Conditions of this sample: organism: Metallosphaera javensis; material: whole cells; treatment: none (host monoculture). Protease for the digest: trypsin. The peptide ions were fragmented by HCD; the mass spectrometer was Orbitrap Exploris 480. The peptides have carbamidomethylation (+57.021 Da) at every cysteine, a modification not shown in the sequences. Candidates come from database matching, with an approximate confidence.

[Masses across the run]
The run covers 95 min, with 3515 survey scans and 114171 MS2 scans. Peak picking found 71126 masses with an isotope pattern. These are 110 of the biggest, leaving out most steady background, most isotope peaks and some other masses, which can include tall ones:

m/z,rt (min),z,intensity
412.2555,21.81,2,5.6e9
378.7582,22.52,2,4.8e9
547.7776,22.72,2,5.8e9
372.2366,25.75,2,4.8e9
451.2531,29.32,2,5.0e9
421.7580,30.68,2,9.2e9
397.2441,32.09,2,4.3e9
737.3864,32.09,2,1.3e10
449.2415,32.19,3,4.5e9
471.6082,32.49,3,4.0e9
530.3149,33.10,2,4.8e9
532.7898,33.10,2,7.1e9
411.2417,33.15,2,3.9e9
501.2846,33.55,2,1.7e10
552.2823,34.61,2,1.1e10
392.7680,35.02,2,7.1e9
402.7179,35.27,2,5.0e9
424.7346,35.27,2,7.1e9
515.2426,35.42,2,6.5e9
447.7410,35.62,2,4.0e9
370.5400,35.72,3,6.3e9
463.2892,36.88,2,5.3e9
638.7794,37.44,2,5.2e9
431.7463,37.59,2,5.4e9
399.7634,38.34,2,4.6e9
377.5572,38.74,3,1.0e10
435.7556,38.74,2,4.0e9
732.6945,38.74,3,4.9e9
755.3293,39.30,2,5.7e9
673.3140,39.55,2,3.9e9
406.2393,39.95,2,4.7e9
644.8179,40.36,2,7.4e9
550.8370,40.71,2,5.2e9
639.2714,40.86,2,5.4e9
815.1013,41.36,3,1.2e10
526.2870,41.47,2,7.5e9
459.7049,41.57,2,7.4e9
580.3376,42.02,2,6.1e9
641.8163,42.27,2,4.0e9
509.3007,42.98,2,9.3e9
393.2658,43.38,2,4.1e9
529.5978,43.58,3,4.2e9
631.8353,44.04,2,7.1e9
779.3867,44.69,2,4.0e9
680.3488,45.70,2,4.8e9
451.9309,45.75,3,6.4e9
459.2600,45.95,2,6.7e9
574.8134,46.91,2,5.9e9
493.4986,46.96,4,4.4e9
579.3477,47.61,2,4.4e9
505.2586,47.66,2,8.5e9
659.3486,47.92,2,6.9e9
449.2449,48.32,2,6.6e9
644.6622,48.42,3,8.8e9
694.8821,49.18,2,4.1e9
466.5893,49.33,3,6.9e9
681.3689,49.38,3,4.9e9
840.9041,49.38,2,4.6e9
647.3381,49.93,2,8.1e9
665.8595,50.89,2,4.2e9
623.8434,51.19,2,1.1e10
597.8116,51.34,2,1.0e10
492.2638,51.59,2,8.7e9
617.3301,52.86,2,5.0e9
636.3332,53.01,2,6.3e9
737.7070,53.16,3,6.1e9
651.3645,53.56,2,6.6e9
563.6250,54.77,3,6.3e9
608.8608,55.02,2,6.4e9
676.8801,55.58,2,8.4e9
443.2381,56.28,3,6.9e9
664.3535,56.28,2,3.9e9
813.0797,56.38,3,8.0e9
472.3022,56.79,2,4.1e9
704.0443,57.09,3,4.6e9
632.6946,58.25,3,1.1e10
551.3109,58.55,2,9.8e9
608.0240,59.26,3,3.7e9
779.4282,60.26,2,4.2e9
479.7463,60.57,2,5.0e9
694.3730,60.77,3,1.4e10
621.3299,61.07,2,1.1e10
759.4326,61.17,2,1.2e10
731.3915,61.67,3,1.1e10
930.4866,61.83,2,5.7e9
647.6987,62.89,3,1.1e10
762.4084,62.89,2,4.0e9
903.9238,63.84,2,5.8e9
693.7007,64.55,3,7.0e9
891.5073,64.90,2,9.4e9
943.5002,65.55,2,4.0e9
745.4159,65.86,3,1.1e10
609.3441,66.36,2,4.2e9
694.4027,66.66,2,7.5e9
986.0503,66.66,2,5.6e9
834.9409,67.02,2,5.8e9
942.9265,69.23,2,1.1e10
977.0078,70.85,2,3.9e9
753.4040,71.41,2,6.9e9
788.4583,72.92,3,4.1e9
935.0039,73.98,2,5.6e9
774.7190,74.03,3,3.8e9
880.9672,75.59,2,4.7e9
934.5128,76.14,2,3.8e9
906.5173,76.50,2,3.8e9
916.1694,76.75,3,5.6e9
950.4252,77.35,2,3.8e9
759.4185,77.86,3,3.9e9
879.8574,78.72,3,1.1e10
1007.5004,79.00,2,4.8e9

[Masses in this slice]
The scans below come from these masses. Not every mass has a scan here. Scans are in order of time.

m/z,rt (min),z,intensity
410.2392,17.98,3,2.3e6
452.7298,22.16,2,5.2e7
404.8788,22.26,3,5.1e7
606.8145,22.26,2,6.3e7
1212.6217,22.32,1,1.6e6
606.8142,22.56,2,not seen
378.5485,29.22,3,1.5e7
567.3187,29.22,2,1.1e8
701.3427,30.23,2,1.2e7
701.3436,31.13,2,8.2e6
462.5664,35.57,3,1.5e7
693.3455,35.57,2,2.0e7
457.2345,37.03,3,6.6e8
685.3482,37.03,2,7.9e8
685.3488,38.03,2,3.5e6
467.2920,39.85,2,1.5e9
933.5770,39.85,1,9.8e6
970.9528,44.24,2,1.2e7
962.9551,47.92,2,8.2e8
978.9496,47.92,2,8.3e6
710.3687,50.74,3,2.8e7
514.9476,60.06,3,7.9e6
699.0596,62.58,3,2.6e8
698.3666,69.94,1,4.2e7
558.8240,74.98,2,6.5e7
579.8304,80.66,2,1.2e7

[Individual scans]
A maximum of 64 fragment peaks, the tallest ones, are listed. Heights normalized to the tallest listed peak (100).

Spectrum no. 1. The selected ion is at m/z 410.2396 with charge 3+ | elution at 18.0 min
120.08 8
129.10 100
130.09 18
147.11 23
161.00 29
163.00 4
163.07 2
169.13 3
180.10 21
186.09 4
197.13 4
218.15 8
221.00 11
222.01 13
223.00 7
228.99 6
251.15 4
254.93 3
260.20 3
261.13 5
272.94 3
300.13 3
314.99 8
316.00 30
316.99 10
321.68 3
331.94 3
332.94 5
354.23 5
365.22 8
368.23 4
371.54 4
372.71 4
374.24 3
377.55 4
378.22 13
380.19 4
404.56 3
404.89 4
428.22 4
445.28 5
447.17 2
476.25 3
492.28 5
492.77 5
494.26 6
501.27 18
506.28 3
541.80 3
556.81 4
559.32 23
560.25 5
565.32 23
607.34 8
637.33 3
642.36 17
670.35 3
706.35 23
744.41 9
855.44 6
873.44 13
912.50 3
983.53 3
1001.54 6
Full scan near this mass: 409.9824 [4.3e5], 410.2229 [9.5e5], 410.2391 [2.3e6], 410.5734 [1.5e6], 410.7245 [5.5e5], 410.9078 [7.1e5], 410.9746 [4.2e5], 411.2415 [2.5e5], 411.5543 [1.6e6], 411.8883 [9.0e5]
Interpretation: VKKEHLEFAK
Certainty: firm
Fragment assignments:
129.10	y1-18
147.11	y1
565.32	y9(2+)
130.09	y1-17
501.27	y8(2+)
873.44	y7
744.41	y6
218.15	y2
120.08	imm. F
365.22	y3
607.34	y5
494.26	y4
855.44	y7-18
1001.54	y8
492.77	y8-17(2+)
380.19	int(EHL)
372.71	y6(2+)
368.23	b6(2+)
428.22	y7-18(2+)
556.81	y9-17(2+)
506.28	b8(2+)
541.80	b9(2+)
983.53	y8-18
476.25	y4-18
404.56	parent-17(3+)

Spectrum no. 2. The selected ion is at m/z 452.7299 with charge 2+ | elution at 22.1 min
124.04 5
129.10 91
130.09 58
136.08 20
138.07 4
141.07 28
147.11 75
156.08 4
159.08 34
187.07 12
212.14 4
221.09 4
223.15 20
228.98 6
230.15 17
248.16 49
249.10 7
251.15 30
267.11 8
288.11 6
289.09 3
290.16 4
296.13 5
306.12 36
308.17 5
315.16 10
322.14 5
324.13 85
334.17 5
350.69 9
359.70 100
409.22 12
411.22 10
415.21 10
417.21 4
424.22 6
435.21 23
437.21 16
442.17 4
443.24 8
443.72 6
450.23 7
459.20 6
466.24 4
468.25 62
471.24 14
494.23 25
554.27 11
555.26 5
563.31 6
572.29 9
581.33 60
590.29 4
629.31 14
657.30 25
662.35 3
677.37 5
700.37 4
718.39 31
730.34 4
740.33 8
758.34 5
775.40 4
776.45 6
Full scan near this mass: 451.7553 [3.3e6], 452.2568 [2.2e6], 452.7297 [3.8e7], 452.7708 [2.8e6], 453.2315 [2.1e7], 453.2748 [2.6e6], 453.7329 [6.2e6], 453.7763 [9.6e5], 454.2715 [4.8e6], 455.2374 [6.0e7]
Interpretation: GEHLGYTK
Certainty: firm
Fragment assignments:
359.70	y6(2+)
129.10	y1-18
324.13	b3
147.11	y1
468.25	y4
581.33	y5
130.09	y1-17
248.16	y2
306.12	b3-18
159.08	a2
718.39	y6
251.15	int(HL)
657.30	b6
494.23	b5
136.08	imm. Y
223.15	int(HL-28)
230.15	y2-18
437.21	b4
629.31	a6
471.24	int(HLGY)
409.22	a4
187.07	b2
415.21	y7-18(2+)
411.22	y3
350.69	y6-18(2+)
267.11	int(EH)
740.33	b7-18
249.10	int(EH-18)
450.23	y4-18
424.22	y7(2+)
443.72	parent-18(2+)
563.31	y5-18
308.17	int(HLG)
758.34	b7
334.17	int(LGY)
296.13	a3
322.14	int(GYT)
221.09	int(GY)
700.37	y6-18

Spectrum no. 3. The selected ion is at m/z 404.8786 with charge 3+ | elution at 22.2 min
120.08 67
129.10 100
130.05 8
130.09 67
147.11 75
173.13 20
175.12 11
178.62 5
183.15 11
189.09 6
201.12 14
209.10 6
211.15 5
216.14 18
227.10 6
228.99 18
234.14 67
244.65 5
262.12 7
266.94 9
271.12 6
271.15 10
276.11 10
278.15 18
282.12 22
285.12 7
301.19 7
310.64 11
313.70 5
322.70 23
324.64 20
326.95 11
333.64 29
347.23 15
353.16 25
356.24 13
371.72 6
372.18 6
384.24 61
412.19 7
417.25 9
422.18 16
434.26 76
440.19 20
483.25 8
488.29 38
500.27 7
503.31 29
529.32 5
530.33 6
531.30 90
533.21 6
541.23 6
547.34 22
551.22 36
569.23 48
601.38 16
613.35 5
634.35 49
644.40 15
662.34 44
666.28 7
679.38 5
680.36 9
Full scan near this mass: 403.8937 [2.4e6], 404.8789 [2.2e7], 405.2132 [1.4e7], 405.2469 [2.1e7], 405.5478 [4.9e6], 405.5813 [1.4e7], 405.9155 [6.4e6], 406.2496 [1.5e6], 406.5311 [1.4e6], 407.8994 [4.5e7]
Interpretation: SGHASEPLSLSK
Certainty: firm
Fragment assignments:
129.10	y1-18
434.26	y4
147.11	y1
130.09	y1-17
234.14	y2
569.23	b6
551.22	b6-18
333.64	b7(2+)
353.16	b4
322.70	y6(2+)
547.34	y5
282.12	b3
173.13	int(LS-28)
324.64	b7-18(2+)
440.19	b5
216.14	y2-18
422.18	b5-18
644.40	y6
347.23	y3
201.12	int(LS)
183.15	int(PL-28)
276.11	b6-18(2+)
412.19	a5
666.28	b7
285.12	b6(2+)
209.10	int(HA)
541.23	a6
227.10	int(EP)
211.15	int(PL)
313.70	y6-18(2+)

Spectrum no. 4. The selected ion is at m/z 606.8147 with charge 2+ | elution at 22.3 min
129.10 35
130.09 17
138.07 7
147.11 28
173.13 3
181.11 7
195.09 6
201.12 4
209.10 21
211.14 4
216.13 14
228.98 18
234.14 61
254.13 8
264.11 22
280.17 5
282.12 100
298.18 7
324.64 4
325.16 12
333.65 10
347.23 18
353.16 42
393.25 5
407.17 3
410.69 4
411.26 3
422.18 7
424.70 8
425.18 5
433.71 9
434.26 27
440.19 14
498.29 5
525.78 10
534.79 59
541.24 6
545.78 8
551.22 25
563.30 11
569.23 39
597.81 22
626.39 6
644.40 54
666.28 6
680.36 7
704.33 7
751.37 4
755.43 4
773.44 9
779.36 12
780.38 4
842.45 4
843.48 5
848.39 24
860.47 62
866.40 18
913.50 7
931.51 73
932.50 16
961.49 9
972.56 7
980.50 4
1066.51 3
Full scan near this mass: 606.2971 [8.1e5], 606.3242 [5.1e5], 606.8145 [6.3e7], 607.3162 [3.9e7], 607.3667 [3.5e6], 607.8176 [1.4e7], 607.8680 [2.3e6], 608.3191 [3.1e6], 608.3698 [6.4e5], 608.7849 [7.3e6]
Same neutral mass as scan 3, at another charge and at about the same time. The peaks in common include that scan's b6, b7, b7(2+), y1, y2, y3, y4 and y6.
Interpretation: SGHASEPLSLSK
Certainty: firm
Fragment assignments:
282.12	b3
931.51	y9
860.47	y8
234.14	y2
534.79	y10(2+)
644.40	y6
353.16	b4
569.23	b6
129.10	y1-18
147.11	y1
434.26	y4
551.22	b6-18
848.39	b9-18
597.81	parent-18(2+)
264.11	b3-18
209.10	int(HA)
347.23	y3
866.40	b9
130.09	y1-17
216.13	y2-18
440.19	b5
779.36	b8
325.16	a4
563.30	y11(2+)
525.78	y10-18(2+)
333.65	b7(2+)
961.49	b10-18
773.44	y7
433.71	b9(2+)
424.70	b9-18(2+)
254.13	a3
913.50	y9-18
422.18	b5-18
181.11	int(HA-28)
298.18	int(PLS)
626.39	y6-18
195.09	int(GH)
666.28	b7
425.18	int(HASE)
280.17	int(PLS-18)
498.29	int(PLSLS)
842.45	y8-18
751.37	a8
211.14	int(PL)
755.43	y7-18
324.64	b7-18(2+)
201.12	int(LS)
411.26	int(PLSL)
173.13	int(LS-28)
1066.51	b11

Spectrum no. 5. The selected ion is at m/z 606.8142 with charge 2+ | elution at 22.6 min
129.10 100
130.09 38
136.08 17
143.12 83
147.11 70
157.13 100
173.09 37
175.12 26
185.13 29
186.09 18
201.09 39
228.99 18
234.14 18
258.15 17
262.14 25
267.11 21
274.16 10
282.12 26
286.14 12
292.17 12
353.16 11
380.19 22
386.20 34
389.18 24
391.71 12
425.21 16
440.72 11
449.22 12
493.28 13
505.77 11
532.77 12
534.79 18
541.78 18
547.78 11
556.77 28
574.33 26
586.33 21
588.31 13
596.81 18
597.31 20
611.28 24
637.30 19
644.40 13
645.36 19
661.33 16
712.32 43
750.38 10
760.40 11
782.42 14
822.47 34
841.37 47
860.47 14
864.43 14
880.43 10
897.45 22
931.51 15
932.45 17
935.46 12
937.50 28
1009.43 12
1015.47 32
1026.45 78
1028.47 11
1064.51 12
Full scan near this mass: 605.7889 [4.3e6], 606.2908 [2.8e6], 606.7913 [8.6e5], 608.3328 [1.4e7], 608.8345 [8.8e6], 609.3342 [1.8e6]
Same neutral mass as scan 3, in a different charge state and at about the same time. Shared peaks include that scan's b3, b4, y1, y2 and y6.
Interpretation: SGHASEPLSLSK
Certainty: good
Fragment assignments:
129.10	y1-18
147.11	y1
130.09	y1-17
282.12	b3
234.14	y2
534.79	y10(2+)
931.51	y9
860.47	y8
644.40	y6
353.16	b4

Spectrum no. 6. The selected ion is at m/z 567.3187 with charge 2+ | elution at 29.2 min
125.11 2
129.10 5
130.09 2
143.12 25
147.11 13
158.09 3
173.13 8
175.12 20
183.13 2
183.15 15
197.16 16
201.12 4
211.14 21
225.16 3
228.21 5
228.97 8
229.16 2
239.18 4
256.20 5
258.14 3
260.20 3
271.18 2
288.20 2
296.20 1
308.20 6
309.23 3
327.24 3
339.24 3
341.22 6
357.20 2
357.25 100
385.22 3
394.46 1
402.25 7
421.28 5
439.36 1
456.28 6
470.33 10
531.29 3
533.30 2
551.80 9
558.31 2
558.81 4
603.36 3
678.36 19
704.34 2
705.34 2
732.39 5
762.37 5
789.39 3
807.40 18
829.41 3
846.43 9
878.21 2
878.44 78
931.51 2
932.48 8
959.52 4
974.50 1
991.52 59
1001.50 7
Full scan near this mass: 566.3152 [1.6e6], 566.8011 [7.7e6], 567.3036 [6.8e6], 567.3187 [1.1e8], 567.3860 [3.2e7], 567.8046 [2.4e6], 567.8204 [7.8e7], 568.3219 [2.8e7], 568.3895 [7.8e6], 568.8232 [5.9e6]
Interpretation: K(me)LAEFENIR
Certainty: good
Fragment assignments:
878.44	y7
991.52	y8
175.12	y1
678.36	y5
807.40	y6
846.43	b7
402.25	y3
456.28	b4
732.39	b6
228.21	a2
256.20	b2
558.81	parent-17(2+)
959.52	b8
239.18	b2-17
603.36	b5
158.09	y1-17
789.39	y6-18
327.24	b3
829.41	b7-17
531.29	y4
385.22	y3-17
309.23	b3-18
288.20	y2
558.31	parent-18(2+)
271.18	y2-17
974.50	y8-17

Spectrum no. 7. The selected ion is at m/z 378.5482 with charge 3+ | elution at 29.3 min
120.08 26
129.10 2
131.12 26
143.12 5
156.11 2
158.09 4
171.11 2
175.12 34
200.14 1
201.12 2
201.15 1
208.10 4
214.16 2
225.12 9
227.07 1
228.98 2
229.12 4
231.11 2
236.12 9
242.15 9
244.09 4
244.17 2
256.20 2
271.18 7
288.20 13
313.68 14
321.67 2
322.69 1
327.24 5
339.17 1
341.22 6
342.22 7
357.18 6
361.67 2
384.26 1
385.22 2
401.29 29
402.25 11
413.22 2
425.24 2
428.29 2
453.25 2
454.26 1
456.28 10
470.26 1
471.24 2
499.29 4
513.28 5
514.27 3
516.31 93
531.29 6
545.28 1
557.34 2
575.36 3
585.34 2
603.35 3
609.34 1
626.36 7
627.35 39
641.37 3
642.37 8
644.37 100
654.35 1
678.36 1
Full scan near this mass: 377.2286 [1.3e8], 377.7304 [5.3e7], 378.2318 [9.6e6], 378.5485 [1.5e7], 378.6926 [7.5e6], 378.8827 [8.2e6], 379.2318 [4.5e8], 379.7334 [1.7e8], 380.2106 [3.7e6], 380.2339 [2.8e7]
Same neutral mass as scan 6, at another charge and at about the same time. Shared peaks include that scan's b3, b4, b5, y1, y2, y3, y4 and y5.
Interpretation: K(me)LAEFENIR
Certainty: good
Fragment assignments:
175.12	y1
120.08	imm. F
288.20	y2
402.25	y3
456.28	b4
271.18	y2-17
357.18	int(ENI)
531.29	y4
513.28	y4-18
327.24	b3
158.09	y1-17
575.36	a5
603.35	b5
385.22	y3-17
585.34	b5-18
256.20	b2
428.29	a4
678.36	y5
339.17	int(ENI-18)

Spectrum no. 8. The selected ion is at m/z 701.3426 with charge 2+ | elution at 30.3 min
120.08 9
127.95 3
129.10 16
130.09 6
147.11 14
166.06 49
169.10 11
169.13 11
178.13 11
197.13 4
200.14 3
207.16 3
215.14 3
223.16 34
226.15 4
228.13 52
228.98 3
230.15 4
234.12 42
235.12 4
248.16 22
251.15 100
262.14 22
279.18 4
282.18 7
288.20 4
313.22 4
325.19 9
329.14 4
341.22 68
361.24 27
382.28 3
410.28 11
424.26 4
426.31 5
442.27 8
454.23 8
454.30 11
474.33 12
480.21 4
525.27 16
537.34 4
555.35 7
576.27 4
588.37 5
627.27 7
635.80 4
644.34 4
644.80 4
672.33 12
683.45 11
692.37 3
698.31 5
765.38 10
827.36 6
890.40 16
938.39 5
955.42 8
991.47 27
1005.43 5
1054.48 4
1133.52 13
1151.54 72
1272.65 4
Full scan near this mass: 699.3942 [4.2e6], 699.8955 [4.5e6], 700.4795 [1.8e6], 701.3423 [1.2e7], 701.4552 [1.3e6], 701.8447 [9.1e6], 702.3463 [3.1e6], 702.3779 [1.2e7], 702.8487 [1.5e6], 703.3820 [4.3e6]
Interpretation: LHPVQEAFW(diox)DK
Certainty: good
Fragment assignments:
251.15	b2
1151.54	y9
223.16	a2
262.14	y2
129.10	y1-18
525.27	int(PVQEA)
147.11	y1
1133.52	y9-18
672.33	int(PVQEAF)
325.19	int(PVQ)
120.08	imm. F
955.42	y7
454.23	int(PVQE)
627.27	y4
827.36	y6
130.09	y1-17
698.31	y5
938.39	y7-17
329.14	int(QEA)
1054.48	y8
576.27	y9(2+)
480.21	y3
644.80	y10(2+)
635.80	y10-18(2+)

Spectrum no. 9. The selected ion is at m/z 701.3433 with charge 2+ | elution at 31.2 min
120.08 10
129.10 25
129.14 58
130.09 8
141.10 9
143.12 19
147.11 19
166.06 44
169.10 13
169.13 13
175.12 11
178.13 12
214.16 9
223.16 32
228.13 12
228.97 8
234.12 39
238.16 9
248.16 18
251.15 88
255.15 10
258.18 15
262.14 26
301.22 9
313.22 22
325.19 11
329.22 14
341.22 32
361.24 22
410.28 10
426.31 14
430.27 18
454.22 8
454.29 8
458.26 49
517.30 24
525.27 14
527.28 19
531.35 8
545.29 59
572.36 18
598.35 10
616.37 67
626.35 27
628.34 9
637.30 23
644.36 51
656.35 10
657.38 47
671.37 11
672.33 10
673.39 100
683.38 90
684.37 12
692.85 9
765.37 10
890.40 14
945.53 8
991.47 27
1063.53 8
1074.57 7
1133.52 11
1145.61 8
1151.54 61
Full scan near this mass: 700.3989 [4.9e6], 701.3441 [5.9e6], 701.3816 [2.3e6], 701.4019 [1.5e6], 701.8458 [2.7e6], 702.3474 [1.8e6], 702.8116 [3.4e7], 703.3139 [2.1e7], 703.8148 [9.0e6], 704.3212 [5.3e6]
Interpretation: LHPVQEAFW(diox)DK
Certainty: speculative
Fragment assignments:
251.15	b2
1151.54	y9
223.16	a2
262.14	y2
129.10	y1-18
147.11	y1
1133.52	y9-18
120.08	imm. F
130.09	y1-17

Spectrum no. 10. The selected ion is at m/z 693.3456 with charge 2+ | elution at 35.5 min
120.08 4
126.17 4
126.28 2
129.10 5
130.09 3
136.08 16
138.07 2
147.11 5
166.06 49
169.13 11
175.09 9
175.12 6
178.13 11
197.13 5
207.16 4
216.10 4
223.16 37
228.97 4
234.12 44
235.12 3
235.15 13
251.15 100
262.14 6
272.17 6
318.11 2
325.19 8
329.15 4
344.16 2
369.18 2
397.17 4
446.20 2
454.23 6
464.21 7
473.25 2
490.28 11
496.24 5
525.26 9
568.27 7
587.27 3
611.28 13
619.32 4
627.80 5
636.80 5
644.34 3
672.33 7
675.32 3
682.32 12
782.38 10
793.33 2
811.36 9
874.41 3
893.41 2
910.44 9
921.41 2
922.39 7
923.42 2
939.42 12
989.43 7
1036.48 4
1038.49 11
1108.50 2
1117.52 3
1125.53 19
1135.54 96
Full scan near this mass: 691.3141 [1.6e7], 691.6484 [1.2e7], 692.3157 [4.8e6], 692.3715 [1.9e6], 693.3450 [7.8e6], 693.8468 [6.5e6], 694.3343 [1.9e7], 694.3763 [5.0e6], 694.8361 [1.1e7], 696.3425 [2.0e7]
Compared with scan 8, this peptide measures about 15.99 Da lighter. Recurring here: that scan's b2, y1 and y2. Moved by the same mass: that scan's y3 to 464.21, y4 to 611.28, y5 to 682.32, y6 to 811.36, y7 to 939.42.
Interpretation: LHPVQEAFW(ox)DK
Certainty: good
Fragment assignments:
251.15	b2
1135.54	y9
223.16	a2
611.28	y4
939.42	y7
682.32	y5
169.13	int(PV-28)
1038.49	y8
525.26	int(PVQEA)
811.36	y6
325.19	int(PVQ)
464.21	y3
672.33	int(PVQEAF)
922.39	y7-17
568.27	y9(2+)
454.23	int(PVQE)
262.14	y2
627.80	y10-18(2+)
636.80	y10(2+)
197.13	int(PV)
129.10	y1-18
147.11	y1
120.08	imm. F
329.15	int(QEA)
1117.52	y9-18
130.09	y1-17
318.11	int(W(ox)D)
446.20	y3-18
921.41	y7-18

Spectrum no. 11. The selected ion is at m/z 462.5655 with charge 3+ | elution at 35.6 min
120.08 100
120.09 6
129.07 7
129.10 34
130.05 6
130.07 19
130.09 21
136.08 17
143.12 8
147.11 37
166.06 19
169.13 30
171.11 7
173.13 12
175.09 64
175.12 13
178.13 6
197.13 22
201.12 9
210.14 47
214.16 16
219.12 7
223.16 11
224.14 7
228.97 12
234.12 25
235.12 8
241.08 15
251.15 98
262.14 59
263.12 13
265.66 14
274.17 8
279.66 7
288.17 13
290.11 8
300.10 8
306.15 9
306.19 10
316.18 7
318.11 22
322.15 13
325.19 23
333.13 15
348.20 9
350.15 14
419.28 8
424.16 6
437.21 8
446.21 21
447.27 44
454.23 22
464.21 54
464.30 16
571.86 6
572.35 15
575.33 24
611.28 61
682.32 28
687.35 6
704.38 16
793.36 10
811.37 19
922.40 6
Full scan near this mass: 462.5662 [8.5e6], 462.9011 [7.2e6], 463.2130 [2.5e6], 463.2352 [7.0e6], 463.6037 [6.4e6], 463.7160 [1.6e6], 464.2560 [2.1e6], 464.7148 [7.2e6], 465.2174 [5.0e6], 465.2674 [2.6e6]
Same neutral mass as scan 10, in a different charge state and at about the same time. Shared peaks include scan 10's b2, y1, y2, y3, y4, y5 and y6.
Interpretation: LHPVQEAFW(ox)DK
Certainty: good
Fragment assignments:
120.08	imm. F
251.15	b2
611.28	y4
262.14	y2
464.21	y3
447.27	b4
147.11	y1
129.10	y1-18
169.13	int(PV-28)
682.32	y5
575.33	b5
325.19	int(PVQ)
197.13	int(PV)
454.23	int(PVQE)
318.11	int(W(ox)D)
130.09	y1-17
446.21	y3-18
811.37	y6
704.38	b6
350.15	int(FW(ox))
288.17	b5(2+)
322.15	int(FW(ox)-28)
223.16	a2
793.36	y6-18
348.20	b3
306.15	y4(2+)
290.11	int(W(ox)D-28)
419.28	a4
235.12	int(HP)
279.66	b5-17(2+)
224.14	b4(2+)
687.35	b6-17
922.40	y7-17

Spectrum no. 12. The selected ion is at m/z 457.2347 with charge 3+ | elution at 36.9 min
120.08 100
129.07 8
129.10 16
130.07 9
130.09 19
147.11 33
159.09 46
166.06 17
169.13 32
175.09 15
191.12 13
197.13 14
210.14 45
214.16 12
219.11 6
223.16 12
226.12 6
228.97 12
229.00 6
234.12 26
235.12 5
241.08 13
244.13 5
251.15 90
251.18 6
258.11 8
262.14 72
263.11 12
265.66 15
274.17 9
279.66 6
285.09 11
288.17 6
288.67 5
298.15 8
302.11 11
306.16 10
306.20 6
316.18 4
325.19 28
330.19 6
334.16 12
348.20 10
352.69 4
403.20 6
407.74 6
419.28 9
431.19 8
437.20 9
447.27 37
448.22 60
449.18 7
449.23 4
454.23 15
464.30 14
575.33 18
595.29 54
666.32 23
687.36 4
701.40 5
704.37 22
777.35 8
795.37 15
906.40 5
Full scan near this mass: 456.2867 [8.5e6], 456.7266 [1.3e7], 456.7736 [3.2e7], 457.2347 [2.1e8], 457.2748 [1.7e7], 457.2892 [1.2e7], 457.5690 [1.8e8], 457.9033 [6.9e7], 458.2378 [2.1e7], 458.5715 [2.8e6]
Against scan 11, this peptide measures about 15.99 Da lighter. Recurring here: that scan's b2, b3, b4, b5, b6, y1 and y2. Shifted by that mass, divided by the ion's charge: that scan's y3 to 448.22, y4 to 595.29, y4(2+) to 298.15, y5 to 666.32, y6 to 795.37.
Interpretation: LHPVQEAFWDK
Certainty: firm
Fragment assignments:
120.08	imm. F
251.15	b2
262.14	y2
448.22	y3
595.29	y4
159.09	imm. W
447.27	b4
147.11	y1
169.13	int(PV-28)
325.19	int(PVQ)
666.32	y5
704.37	b6
130.09	y1-17
575.33	b5
129.10	y1-18
795.37	y6
454.23	int(PVQE)
197.13	int(PV)
191.12	int(AF-28)
334.16	int(FW)
223.16	a2
302.11	int(WD)
306.16	int(FW-28)
348.20	b3
419.28	a4
777.35	y6-18
258.11	int(QE)
298.15	y4(2+)
431.19	y3-17
279.66	b5-17(2+)
219.11	int(AF)
244.13	y2-18
235.12	int(HP)
906.40	y7-17
352.69	b6(2+)

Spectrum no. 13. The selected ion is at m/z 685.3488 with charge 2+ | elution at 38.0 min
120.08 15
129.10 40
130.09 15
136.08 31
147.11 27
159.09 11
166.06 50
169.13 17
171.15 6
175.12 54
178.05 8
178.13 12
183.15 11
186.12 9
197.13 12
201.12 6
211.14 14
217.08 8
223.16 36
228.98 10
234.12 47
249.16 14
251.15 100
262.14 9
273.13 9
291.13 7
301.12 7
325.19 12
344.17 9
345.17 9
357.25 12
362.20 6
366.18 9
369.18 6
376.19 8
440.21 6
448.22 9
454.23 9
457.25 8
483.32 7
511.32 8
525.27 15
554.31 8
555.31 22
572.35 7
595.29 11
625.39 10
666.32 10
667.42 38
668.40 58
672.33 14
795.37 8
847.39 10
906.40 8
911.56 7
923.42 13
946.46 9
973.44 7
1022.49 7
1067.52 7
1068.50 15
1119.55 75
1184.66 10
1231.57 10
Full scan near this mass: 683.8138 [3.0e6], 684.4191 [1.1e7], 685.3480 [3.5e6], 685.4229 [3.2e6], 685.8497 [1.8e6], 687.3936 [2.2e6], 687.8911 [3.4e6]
The same neutral mass as scan 12, at another charge. Recurring here: that scan's b2, y1, y2, y3, y4, y5 and y6.
Interpretation: LHPVQEAFWDK
Certainty: firm
Fragment assignments:
251.15	b2
1119.55	y9
129.10	y1-18
223.16	a2
147.11	y1
525.27	int(PVQEA)
130.09	y1-17
120.08	imm. F
672.33	int(PVQEAF)
923.42	y7
325.19	int(PVQ)
159.09	imm. W
595.29	y4
666.32	y5
454.23	int(PVQE)
448.22	y3
262.14	y2
906.40	y7-17
795.37	y6
1022.49	y8

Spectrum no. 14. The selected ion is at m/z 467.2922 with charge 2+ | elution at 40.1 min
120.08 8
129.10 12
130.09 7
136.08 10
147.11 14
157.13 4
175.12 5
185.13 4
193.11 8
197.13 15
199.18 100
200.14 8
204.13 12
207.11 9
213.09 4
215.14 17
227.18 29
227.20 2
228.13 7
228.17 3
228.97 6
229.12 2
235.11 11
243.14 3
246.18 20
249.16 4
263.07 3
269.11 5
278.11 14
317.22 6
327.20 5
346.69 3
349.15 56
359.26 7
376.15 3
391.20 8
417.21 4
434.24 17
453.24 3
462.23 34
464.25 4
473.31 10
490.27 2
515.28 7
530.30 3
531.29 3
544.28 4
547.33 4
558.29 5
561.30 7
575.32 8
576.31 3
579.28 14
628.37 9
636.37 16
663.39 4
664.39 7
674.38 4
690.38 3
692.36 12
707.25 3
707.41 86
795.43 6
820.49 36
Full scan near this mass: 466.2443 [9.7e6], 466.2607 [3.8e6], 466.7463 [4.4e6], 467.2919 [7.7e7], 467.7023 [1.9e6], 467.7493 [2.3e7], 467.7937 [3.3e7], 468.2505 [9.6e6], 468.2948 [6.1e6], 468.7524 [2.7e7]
Interpretation: ILAYNIVK
Certainty: firm
Fragment assignments:
199.18	a2
707.41	y6
349.15	int(AYN)
820.49	y7
462.23	int(LAYN)
227.18	b2
246.18	y2
636.37	y5
147.11	y1
278.11	int(YN)
129.10	y1-18
235.11	int(AY)
136.08	imm. Y
473.31	y4
207.11	int(AY-28)
200.14	int(NI-28)
391.20	int(YNI)
575.32	b5
228.13	int(NI)
130.09	y1-17
359.26	y3
327.20	int(NIV)
558.29	b5-17
185.13	int(LA)
547.33	a5
157.13	int(LA-28)
690.38	y6-17
490.27	int(YNIV)

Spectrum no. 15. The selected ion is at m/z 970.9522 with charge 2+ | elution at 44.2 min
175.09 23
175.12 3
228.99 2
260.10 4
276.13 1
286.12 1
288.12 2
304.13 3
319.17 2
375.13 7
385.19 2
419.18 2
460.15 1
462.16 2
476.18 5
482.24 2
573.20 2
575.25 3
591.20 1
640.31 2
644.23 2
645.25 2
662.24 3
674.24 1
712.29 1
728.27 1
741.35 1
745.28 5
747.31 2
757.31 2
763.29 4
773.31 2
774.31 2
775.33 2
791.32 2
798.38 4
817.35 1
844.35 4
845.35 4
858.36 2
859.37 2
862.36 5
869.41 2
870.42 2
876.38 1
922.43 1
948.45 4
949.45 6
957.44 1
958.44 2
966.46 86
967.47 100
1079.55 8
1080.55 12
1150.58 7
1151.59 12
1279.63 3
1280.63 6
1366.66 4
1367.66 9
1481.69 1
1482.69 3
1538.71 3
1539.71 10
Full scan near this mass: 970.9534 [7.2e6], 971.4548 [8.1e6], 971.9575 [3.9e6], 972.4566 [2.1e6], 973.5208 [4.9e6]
Interpretation: VTW(ox)GDSEAIPAGTGTYGSR
Certainty: fair
Fragment assignments:
967.47	y10 M+1
966.46	y10
1079.55	y11
375.13	int(W(ox)GD)
1150.58	y12
949.45	y10-17
862.36	b8
476.18	int(TW(ox)GD)
798.38	y8
948.45	y10-18
1366.66	y14
844.35	b8-18
175.12	y1
1538.71	y16
1279.63	y13
575.25	b5
640.31	y6
385.19	b3-18
870.42	y9 M+1
319.17	y3
869.41	y9
773.31	b7-18
288.12	int(SEA)
791.32	b7
482.24	y4
741.35	y7
957.44	b9-18
1481.69	y15

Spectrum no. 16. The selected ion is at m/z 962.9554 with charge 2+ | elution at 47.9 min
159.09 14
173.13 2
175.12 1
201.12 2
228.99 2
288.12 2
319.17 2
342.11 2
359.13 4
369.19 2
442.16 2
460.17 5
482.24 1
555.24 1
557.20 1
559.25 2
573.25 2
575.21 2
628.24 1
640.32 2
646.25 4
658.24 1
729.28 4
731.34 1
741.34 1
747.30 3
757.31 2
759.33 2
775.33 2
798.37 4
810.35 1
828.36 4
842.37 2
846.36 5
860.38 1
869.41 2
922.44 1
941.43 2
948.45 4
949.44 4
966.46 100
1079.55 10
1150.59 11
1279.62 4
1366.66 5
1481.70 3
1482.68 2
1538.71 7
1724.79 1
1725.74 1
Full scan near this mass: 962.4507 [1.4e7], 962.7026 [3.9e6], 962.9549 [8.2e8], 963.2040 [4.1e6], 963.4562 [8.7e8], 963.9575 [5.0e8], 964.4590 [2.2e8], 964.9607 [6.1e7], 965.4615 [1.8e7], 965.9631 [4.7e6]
Interpretation: VTWGDSEAIPAGTGTYGSR
Certainty: firm
Fragment assignments:
966.46	y10
159.09	imm. W
1150.59	y12
1079.55	y11
1538.71	y16
1366.66	y14
846.36	b8
798.37	y8
359.13	int(WGD)
949.44	y10-17
1279.62	y13
828.36	b8-18
948.45	y10-18
1481.70	y15
288.12	int(SEA)
869.41	y9
559.25	b5
369.19	b3-18
941.43	b9-18
201.12	b2
757.31	b7-18
173.13	a2
775.33	b7
640.32	y13(2+)
319.17	y3
175.12	y1
482.24	y4
1724.79	y17

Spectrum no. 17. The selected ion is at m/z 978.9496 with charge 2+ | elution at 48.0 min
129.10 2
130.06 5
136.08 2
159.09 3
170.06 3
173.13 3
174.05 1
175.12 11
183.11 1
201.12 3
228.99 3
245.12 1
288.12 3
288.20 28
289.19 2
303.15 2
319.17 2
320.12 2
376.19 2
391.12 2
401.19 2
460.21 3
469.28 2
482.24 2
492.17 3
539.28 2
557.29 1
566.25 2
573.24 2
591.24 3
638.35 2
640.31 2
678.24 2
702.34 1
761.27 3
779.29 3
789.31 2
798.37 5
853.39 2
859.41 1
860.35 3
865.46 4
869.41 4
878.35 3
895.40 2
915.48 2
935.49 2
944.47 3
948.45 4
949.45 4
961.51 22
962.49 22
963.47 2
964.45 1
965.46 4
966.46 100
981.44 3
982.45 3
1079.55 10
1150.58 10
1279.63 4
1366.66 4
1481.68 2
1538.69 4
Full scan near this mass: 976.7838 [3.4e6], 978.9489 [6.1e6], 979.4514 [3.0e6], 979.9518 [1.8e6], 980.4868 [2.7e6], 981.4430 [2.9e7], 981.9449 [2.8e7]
Relative to scan 16, this peptide measures about 31.99 Da heavier. Shared peaks include scan 16's y9, y10, y11, y12, y13, y14, y15 and y16. Shifted by that mass: that scan's b5 to 591.24, b8 to 878.35.
Interpretation: VTW(diox)GDSEAIPAGTGTYGSR
Certainty: good
Fragment assignments:
966.46	y10
175.12	y1
1150.58	y12
1079.55	y11
798.37	y8
949.45	y10-17
948.45	y10-18
869.41	y9
1538.69	y16
1366.66	y14
1279.63	y13
878.35	b8
159.09	imm. W
288.12	int(SEA)
173.13	a2
591.24	b5
201.12	b2
492.17	int(TW(diox)GD)
860.35	b8-18
391.12	int(W(diox)GD)
640.31	y6
319.17	y3
1481.68	y15
401.19	b3-18
566.25	y5-17
482.24	y4
320.12	int(TW(diox))
789.31	b7-18
136.08	imm. Y
183.11	b2-18
245.12	y2-17

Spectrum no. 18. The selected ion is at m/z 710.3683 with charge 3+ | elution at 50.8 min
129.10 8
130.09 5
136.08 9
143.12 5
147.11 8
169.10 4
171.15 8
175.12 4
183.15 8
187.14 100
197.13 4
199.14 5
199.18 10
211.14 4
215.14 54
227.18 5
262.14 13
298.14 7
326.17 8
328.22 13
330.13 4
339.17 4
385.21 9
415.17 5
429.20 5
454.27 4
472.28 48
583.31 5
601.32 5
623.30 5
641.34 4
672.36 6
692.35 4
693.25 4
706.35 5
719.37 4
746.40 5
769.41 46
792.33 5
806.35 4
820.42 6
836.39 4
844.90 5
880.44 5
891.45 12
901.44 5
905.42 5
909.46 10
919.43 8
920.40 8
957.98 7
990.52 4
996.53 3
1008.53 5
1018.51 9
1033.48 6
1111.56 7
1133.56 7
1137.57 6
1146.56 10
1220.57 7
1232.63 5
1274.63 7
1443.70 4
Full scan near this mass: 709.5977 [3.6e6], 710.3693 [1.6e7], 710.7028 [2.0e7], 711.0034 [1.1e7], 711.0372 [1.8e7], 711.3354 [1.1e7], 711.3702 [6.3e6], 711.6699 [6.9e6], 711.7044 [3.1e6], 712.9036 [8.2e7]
Interpretation: TLLIYNHYDVQPAEPLDK
Certainty: firm
Fragment assignments:
187.14	a2
215.14	b2
472.28	y4
769.41	y7
262.14	y2
328.22	b3
199.18	int(LL-28)
385.21	y7(2+)
136.08	imm. Y
129.10	y1-18
326.17	int(PLD)
147.11	y1
183.15	int(PL-28)
298.14	int(PAE)
1111.56	y10
957.98	y16(2+)
1274.63	y11
1133.56	b9
820.42	b14-18(2+)
672.36	y6
415.17	int(YNH)
901.44	y15(2+)
706.35	y12(2+)
583.31	y5-18
623.30	int(PAEPLD)
880.44	y8-17
227.18	int(LL)
1232.63	b10
844.90	y14(2+)
130.09	y1-17
601.32	y5
169.10	int(PA)
211.14	int(PL)
197.13	b2-18
454.27	y4-18
836.39	y14-17(2+)
996.53	y9
Probable second peptide in the scan: EINASMGYQEVYTSHVFR/3 at m/z 711.00, with y1 175.12, y6 746.40, y7 909.46, y8 1008.53, y9 1137.57

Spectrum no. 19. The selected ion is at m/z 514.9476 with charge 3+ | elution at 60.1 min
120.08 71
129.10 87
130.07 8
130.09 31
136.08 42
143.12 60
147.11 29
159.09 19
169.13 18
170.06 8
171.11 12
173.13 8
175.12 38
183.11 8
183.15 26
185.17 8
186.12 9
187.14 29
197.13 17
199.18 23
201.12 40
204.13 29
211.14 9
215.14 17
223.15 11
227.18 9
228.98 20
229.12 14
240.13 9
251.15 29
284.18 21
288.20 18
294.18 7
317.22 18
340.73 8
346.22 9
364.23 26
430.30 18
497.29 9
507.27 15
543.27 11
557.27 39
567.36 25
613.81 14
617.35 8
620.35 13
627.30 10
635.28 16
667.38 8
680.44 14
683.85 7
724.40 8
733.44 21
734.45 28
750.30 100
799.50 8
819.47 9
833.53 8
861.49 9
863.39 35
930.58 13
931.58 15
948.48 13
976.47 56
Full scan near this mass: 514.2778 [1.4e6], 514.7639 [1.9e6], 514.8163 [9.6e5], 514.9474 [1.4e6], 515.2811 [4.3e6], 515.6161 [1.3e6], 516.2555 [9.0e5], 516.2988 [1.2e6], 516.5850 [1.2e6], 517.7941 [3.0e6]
Interpretation: SREFDDILHLIGK
Certainty: firm
Fragment assignments:
750.30	b6
129.10	y1-18
120.08	imm. F
976.47	b8
557.27	b9(2+)
863.39	b7
130.09	y1-17
147.11	y1
204.13	y2
364.23	int(ILH)
567.36	y5
284.18	y5(2+)
317.22	y3
430.30	y4
635.28	b5
680.44	y6
613.81	b10(2+)
948.48	a8
186.12	y2-18
340.73	y6(2+)

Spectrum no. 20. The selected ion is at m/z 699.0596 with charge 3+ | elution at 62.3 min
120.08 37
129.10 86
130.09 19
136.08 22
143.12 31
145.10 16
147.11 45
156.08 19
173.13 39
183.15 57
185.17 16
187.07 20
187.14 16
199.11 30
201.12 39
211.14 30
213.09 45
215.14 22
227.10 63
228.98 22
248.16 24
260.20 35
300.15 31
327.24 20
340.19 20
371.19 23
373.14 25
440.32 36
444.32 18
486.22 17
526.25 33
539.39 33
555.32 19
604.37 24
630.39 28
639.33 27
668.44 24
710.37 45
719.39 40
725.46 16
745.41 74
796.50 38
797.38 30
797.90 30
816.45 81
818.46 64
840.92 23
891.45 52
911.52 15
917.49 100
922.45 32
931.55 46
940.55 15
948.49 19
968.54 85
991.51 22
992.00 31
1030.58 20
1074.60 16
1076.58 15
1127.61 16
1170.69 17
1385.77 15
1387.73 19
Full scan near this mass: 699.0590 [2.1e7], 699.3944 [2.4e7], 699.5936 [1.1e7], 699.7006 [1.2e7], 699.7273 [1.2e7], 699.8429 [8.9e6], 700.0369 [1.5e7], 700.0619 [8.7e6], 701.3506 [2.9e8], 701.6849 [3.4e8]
Interpretation: no reliable match

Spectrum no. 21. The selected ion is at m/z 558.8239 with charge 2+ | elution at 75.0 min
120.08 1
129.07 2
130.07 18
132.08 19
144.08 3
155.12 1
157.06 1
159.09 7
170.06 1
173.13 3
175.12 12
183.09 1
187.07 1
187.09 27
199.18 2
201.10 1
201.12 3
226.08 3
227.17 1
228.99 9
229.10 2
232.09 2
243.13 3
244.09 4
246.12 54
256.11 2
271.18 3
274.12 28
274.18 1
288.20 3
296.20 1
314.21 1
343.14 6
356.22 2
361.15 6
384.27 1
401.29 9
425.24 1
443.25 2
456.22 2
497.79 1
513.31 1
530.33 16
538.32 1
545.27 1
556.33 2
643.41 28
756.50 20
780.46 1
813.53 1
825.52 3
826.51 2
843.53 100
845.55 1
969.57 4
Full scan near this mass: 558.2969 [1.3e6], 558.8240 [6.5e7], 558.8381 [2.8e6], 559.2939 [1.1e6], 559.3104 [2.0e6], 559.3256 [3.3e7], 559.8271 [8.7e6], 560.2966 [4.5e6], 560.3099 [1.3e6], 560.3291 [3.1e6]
Interpretation: SWSLLELIR
Certainty: good
Competing matches: SWSILELLR (speculative)
I/L variants: identical fragment masses.
Fragment assignments for the first candidate:
843.53	y7
246.12	a2
274.12	b2
643.41	y5
756.50	y6
530.33	y4
175.12	y1
401.29	y3
159.09	imm. W
343.14	b3-18
361.15	b3
271.18	y2-17
243.13	int(LE)
201.12	int(SL)
173.13	int(SL-28)
825.52	y7-18
288.20	y2
356.22	int(LLE)
443.25	int(SLLE)
456.22	b4-18
199.18	int(LL-28)
256.11	b2-18
227.17	int(LL)
513.31	y4-17
296.20	int(SLL-18)
314.21	int(SLL)

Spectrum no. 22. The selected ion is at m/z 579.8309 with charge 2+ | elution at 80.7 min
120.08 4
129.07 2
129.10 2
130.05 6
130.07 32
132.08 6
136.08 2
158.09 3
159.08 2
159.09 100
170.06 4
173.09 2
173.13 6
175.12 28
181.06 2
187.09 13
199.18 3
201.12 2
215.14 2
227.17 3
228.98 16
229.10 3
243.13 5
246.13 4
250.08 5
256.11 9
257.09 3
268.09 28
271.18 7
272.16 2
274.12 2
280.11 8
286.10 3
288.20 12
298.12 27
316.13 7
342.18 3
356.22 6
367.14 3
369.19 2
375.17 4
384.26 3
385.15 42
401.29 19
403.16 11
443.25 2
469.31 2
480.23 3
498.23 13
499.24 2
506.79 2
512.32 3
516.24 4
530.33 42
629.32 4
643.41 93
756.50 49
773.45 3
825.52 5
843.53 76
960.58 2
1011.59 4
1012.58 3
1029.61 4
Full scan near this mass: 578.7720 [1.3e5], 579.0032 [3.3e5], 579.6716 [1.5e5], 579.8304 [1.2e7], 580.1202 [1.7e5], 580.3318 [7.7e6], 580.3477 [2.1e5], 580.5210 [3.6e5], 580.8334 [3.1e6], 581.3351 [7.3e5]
Against scan 21, this peptide measures about 42.01 Da heavier. Shared peaks include scan 21's y1, y2, y3, y4, y5, y6 and y7. Moved by the same mass: that scan's b2 to 316.13, b3 to 403.16.
Interpretation: (ac)-SWSLLELIR
Certainty: good
Competing matches: (ac)-SWSILELLR (speculative)
I/L variants: identical fragment masses.
Fragment assignments for the first candidate:
159.09	imm. W
643.41	y5
843.53	y7
756.50	y6
530.33	y4
385.15	b3-18
175.12	y1
298.12	b2-18
401.29	y3
498.23	b4-18
288.20	y2
403.16	b3
256.11	int(WS-18)
316.13	b2
271.18	y2-17
356.22	int(LLE)
130.05	b1
173.13	int(SL-28)
825.52	y7-18
243.13	int(LE)
1011.59	y8-18
629.32	b5
246.13	int(WS-28)
1029.61	y8
516.24	b4
375.17	a3
1012.58	y8-17
199.18	int(LL-28)
158.09	y1-17
384.26	y3-17
227.17	int(LL)
512.32	y4-18
274.12	int(WS)
443.25	int(SLLE)
506.79	y8-17(2+)
215.14	int(LE-28)
469.31	int(LLEL)
201.12	int(SL)

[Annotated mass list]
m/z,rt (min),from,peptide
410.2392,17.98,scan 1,VKKEHLEFAK
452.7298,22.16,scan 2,GEHLGYTK
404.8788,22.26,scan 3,SGHASEPLSLSK
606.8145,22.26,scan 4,SGHASEPLSLSK
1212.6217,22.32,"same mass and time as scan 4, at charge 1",SGHASEPLSLSK
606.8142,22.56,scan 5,SGHASEPLSLSK
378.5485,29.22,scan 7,K(me)LAEFENIR
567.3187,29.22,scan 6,K(me)LAEFENIR
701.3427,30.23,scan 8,LHPVQEAFW(diox)DK
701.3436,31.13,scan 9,LHPVQEAFW(diox)DK (only a guess)
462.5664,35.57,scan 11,LHPVQEAFW(ox)DK
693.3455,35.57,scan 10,LHPVQEAFW(ox)DK
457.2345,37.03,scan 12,LHPVQEAFWDK
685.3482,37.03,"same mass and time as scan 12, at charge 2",LHPVQEAFWDK
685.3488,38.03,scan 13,LHPVQEAFWDK
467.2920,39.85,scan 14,ILAYNIVK
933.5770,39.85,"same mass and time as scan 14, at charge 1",ILAYNIVK
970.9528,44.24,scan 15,VTW(ox)GDSEAIPAGTGTYGSR (uncertain)
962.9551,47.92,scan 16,VTWGDSEAIPAGTGTYGSR
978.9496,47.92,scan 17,VTW(diox)GDSEAIPAGTGTYGSR
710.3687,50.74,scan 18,TLLIYNHYDVQPAEPLDK
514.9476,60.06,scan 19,SREFDDILHLIGK
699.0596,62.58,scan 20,unlabelled
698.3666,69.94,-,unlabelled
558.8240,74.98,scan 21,SWSLLELIR
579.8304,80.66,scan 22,(ac)-SWSLLELIR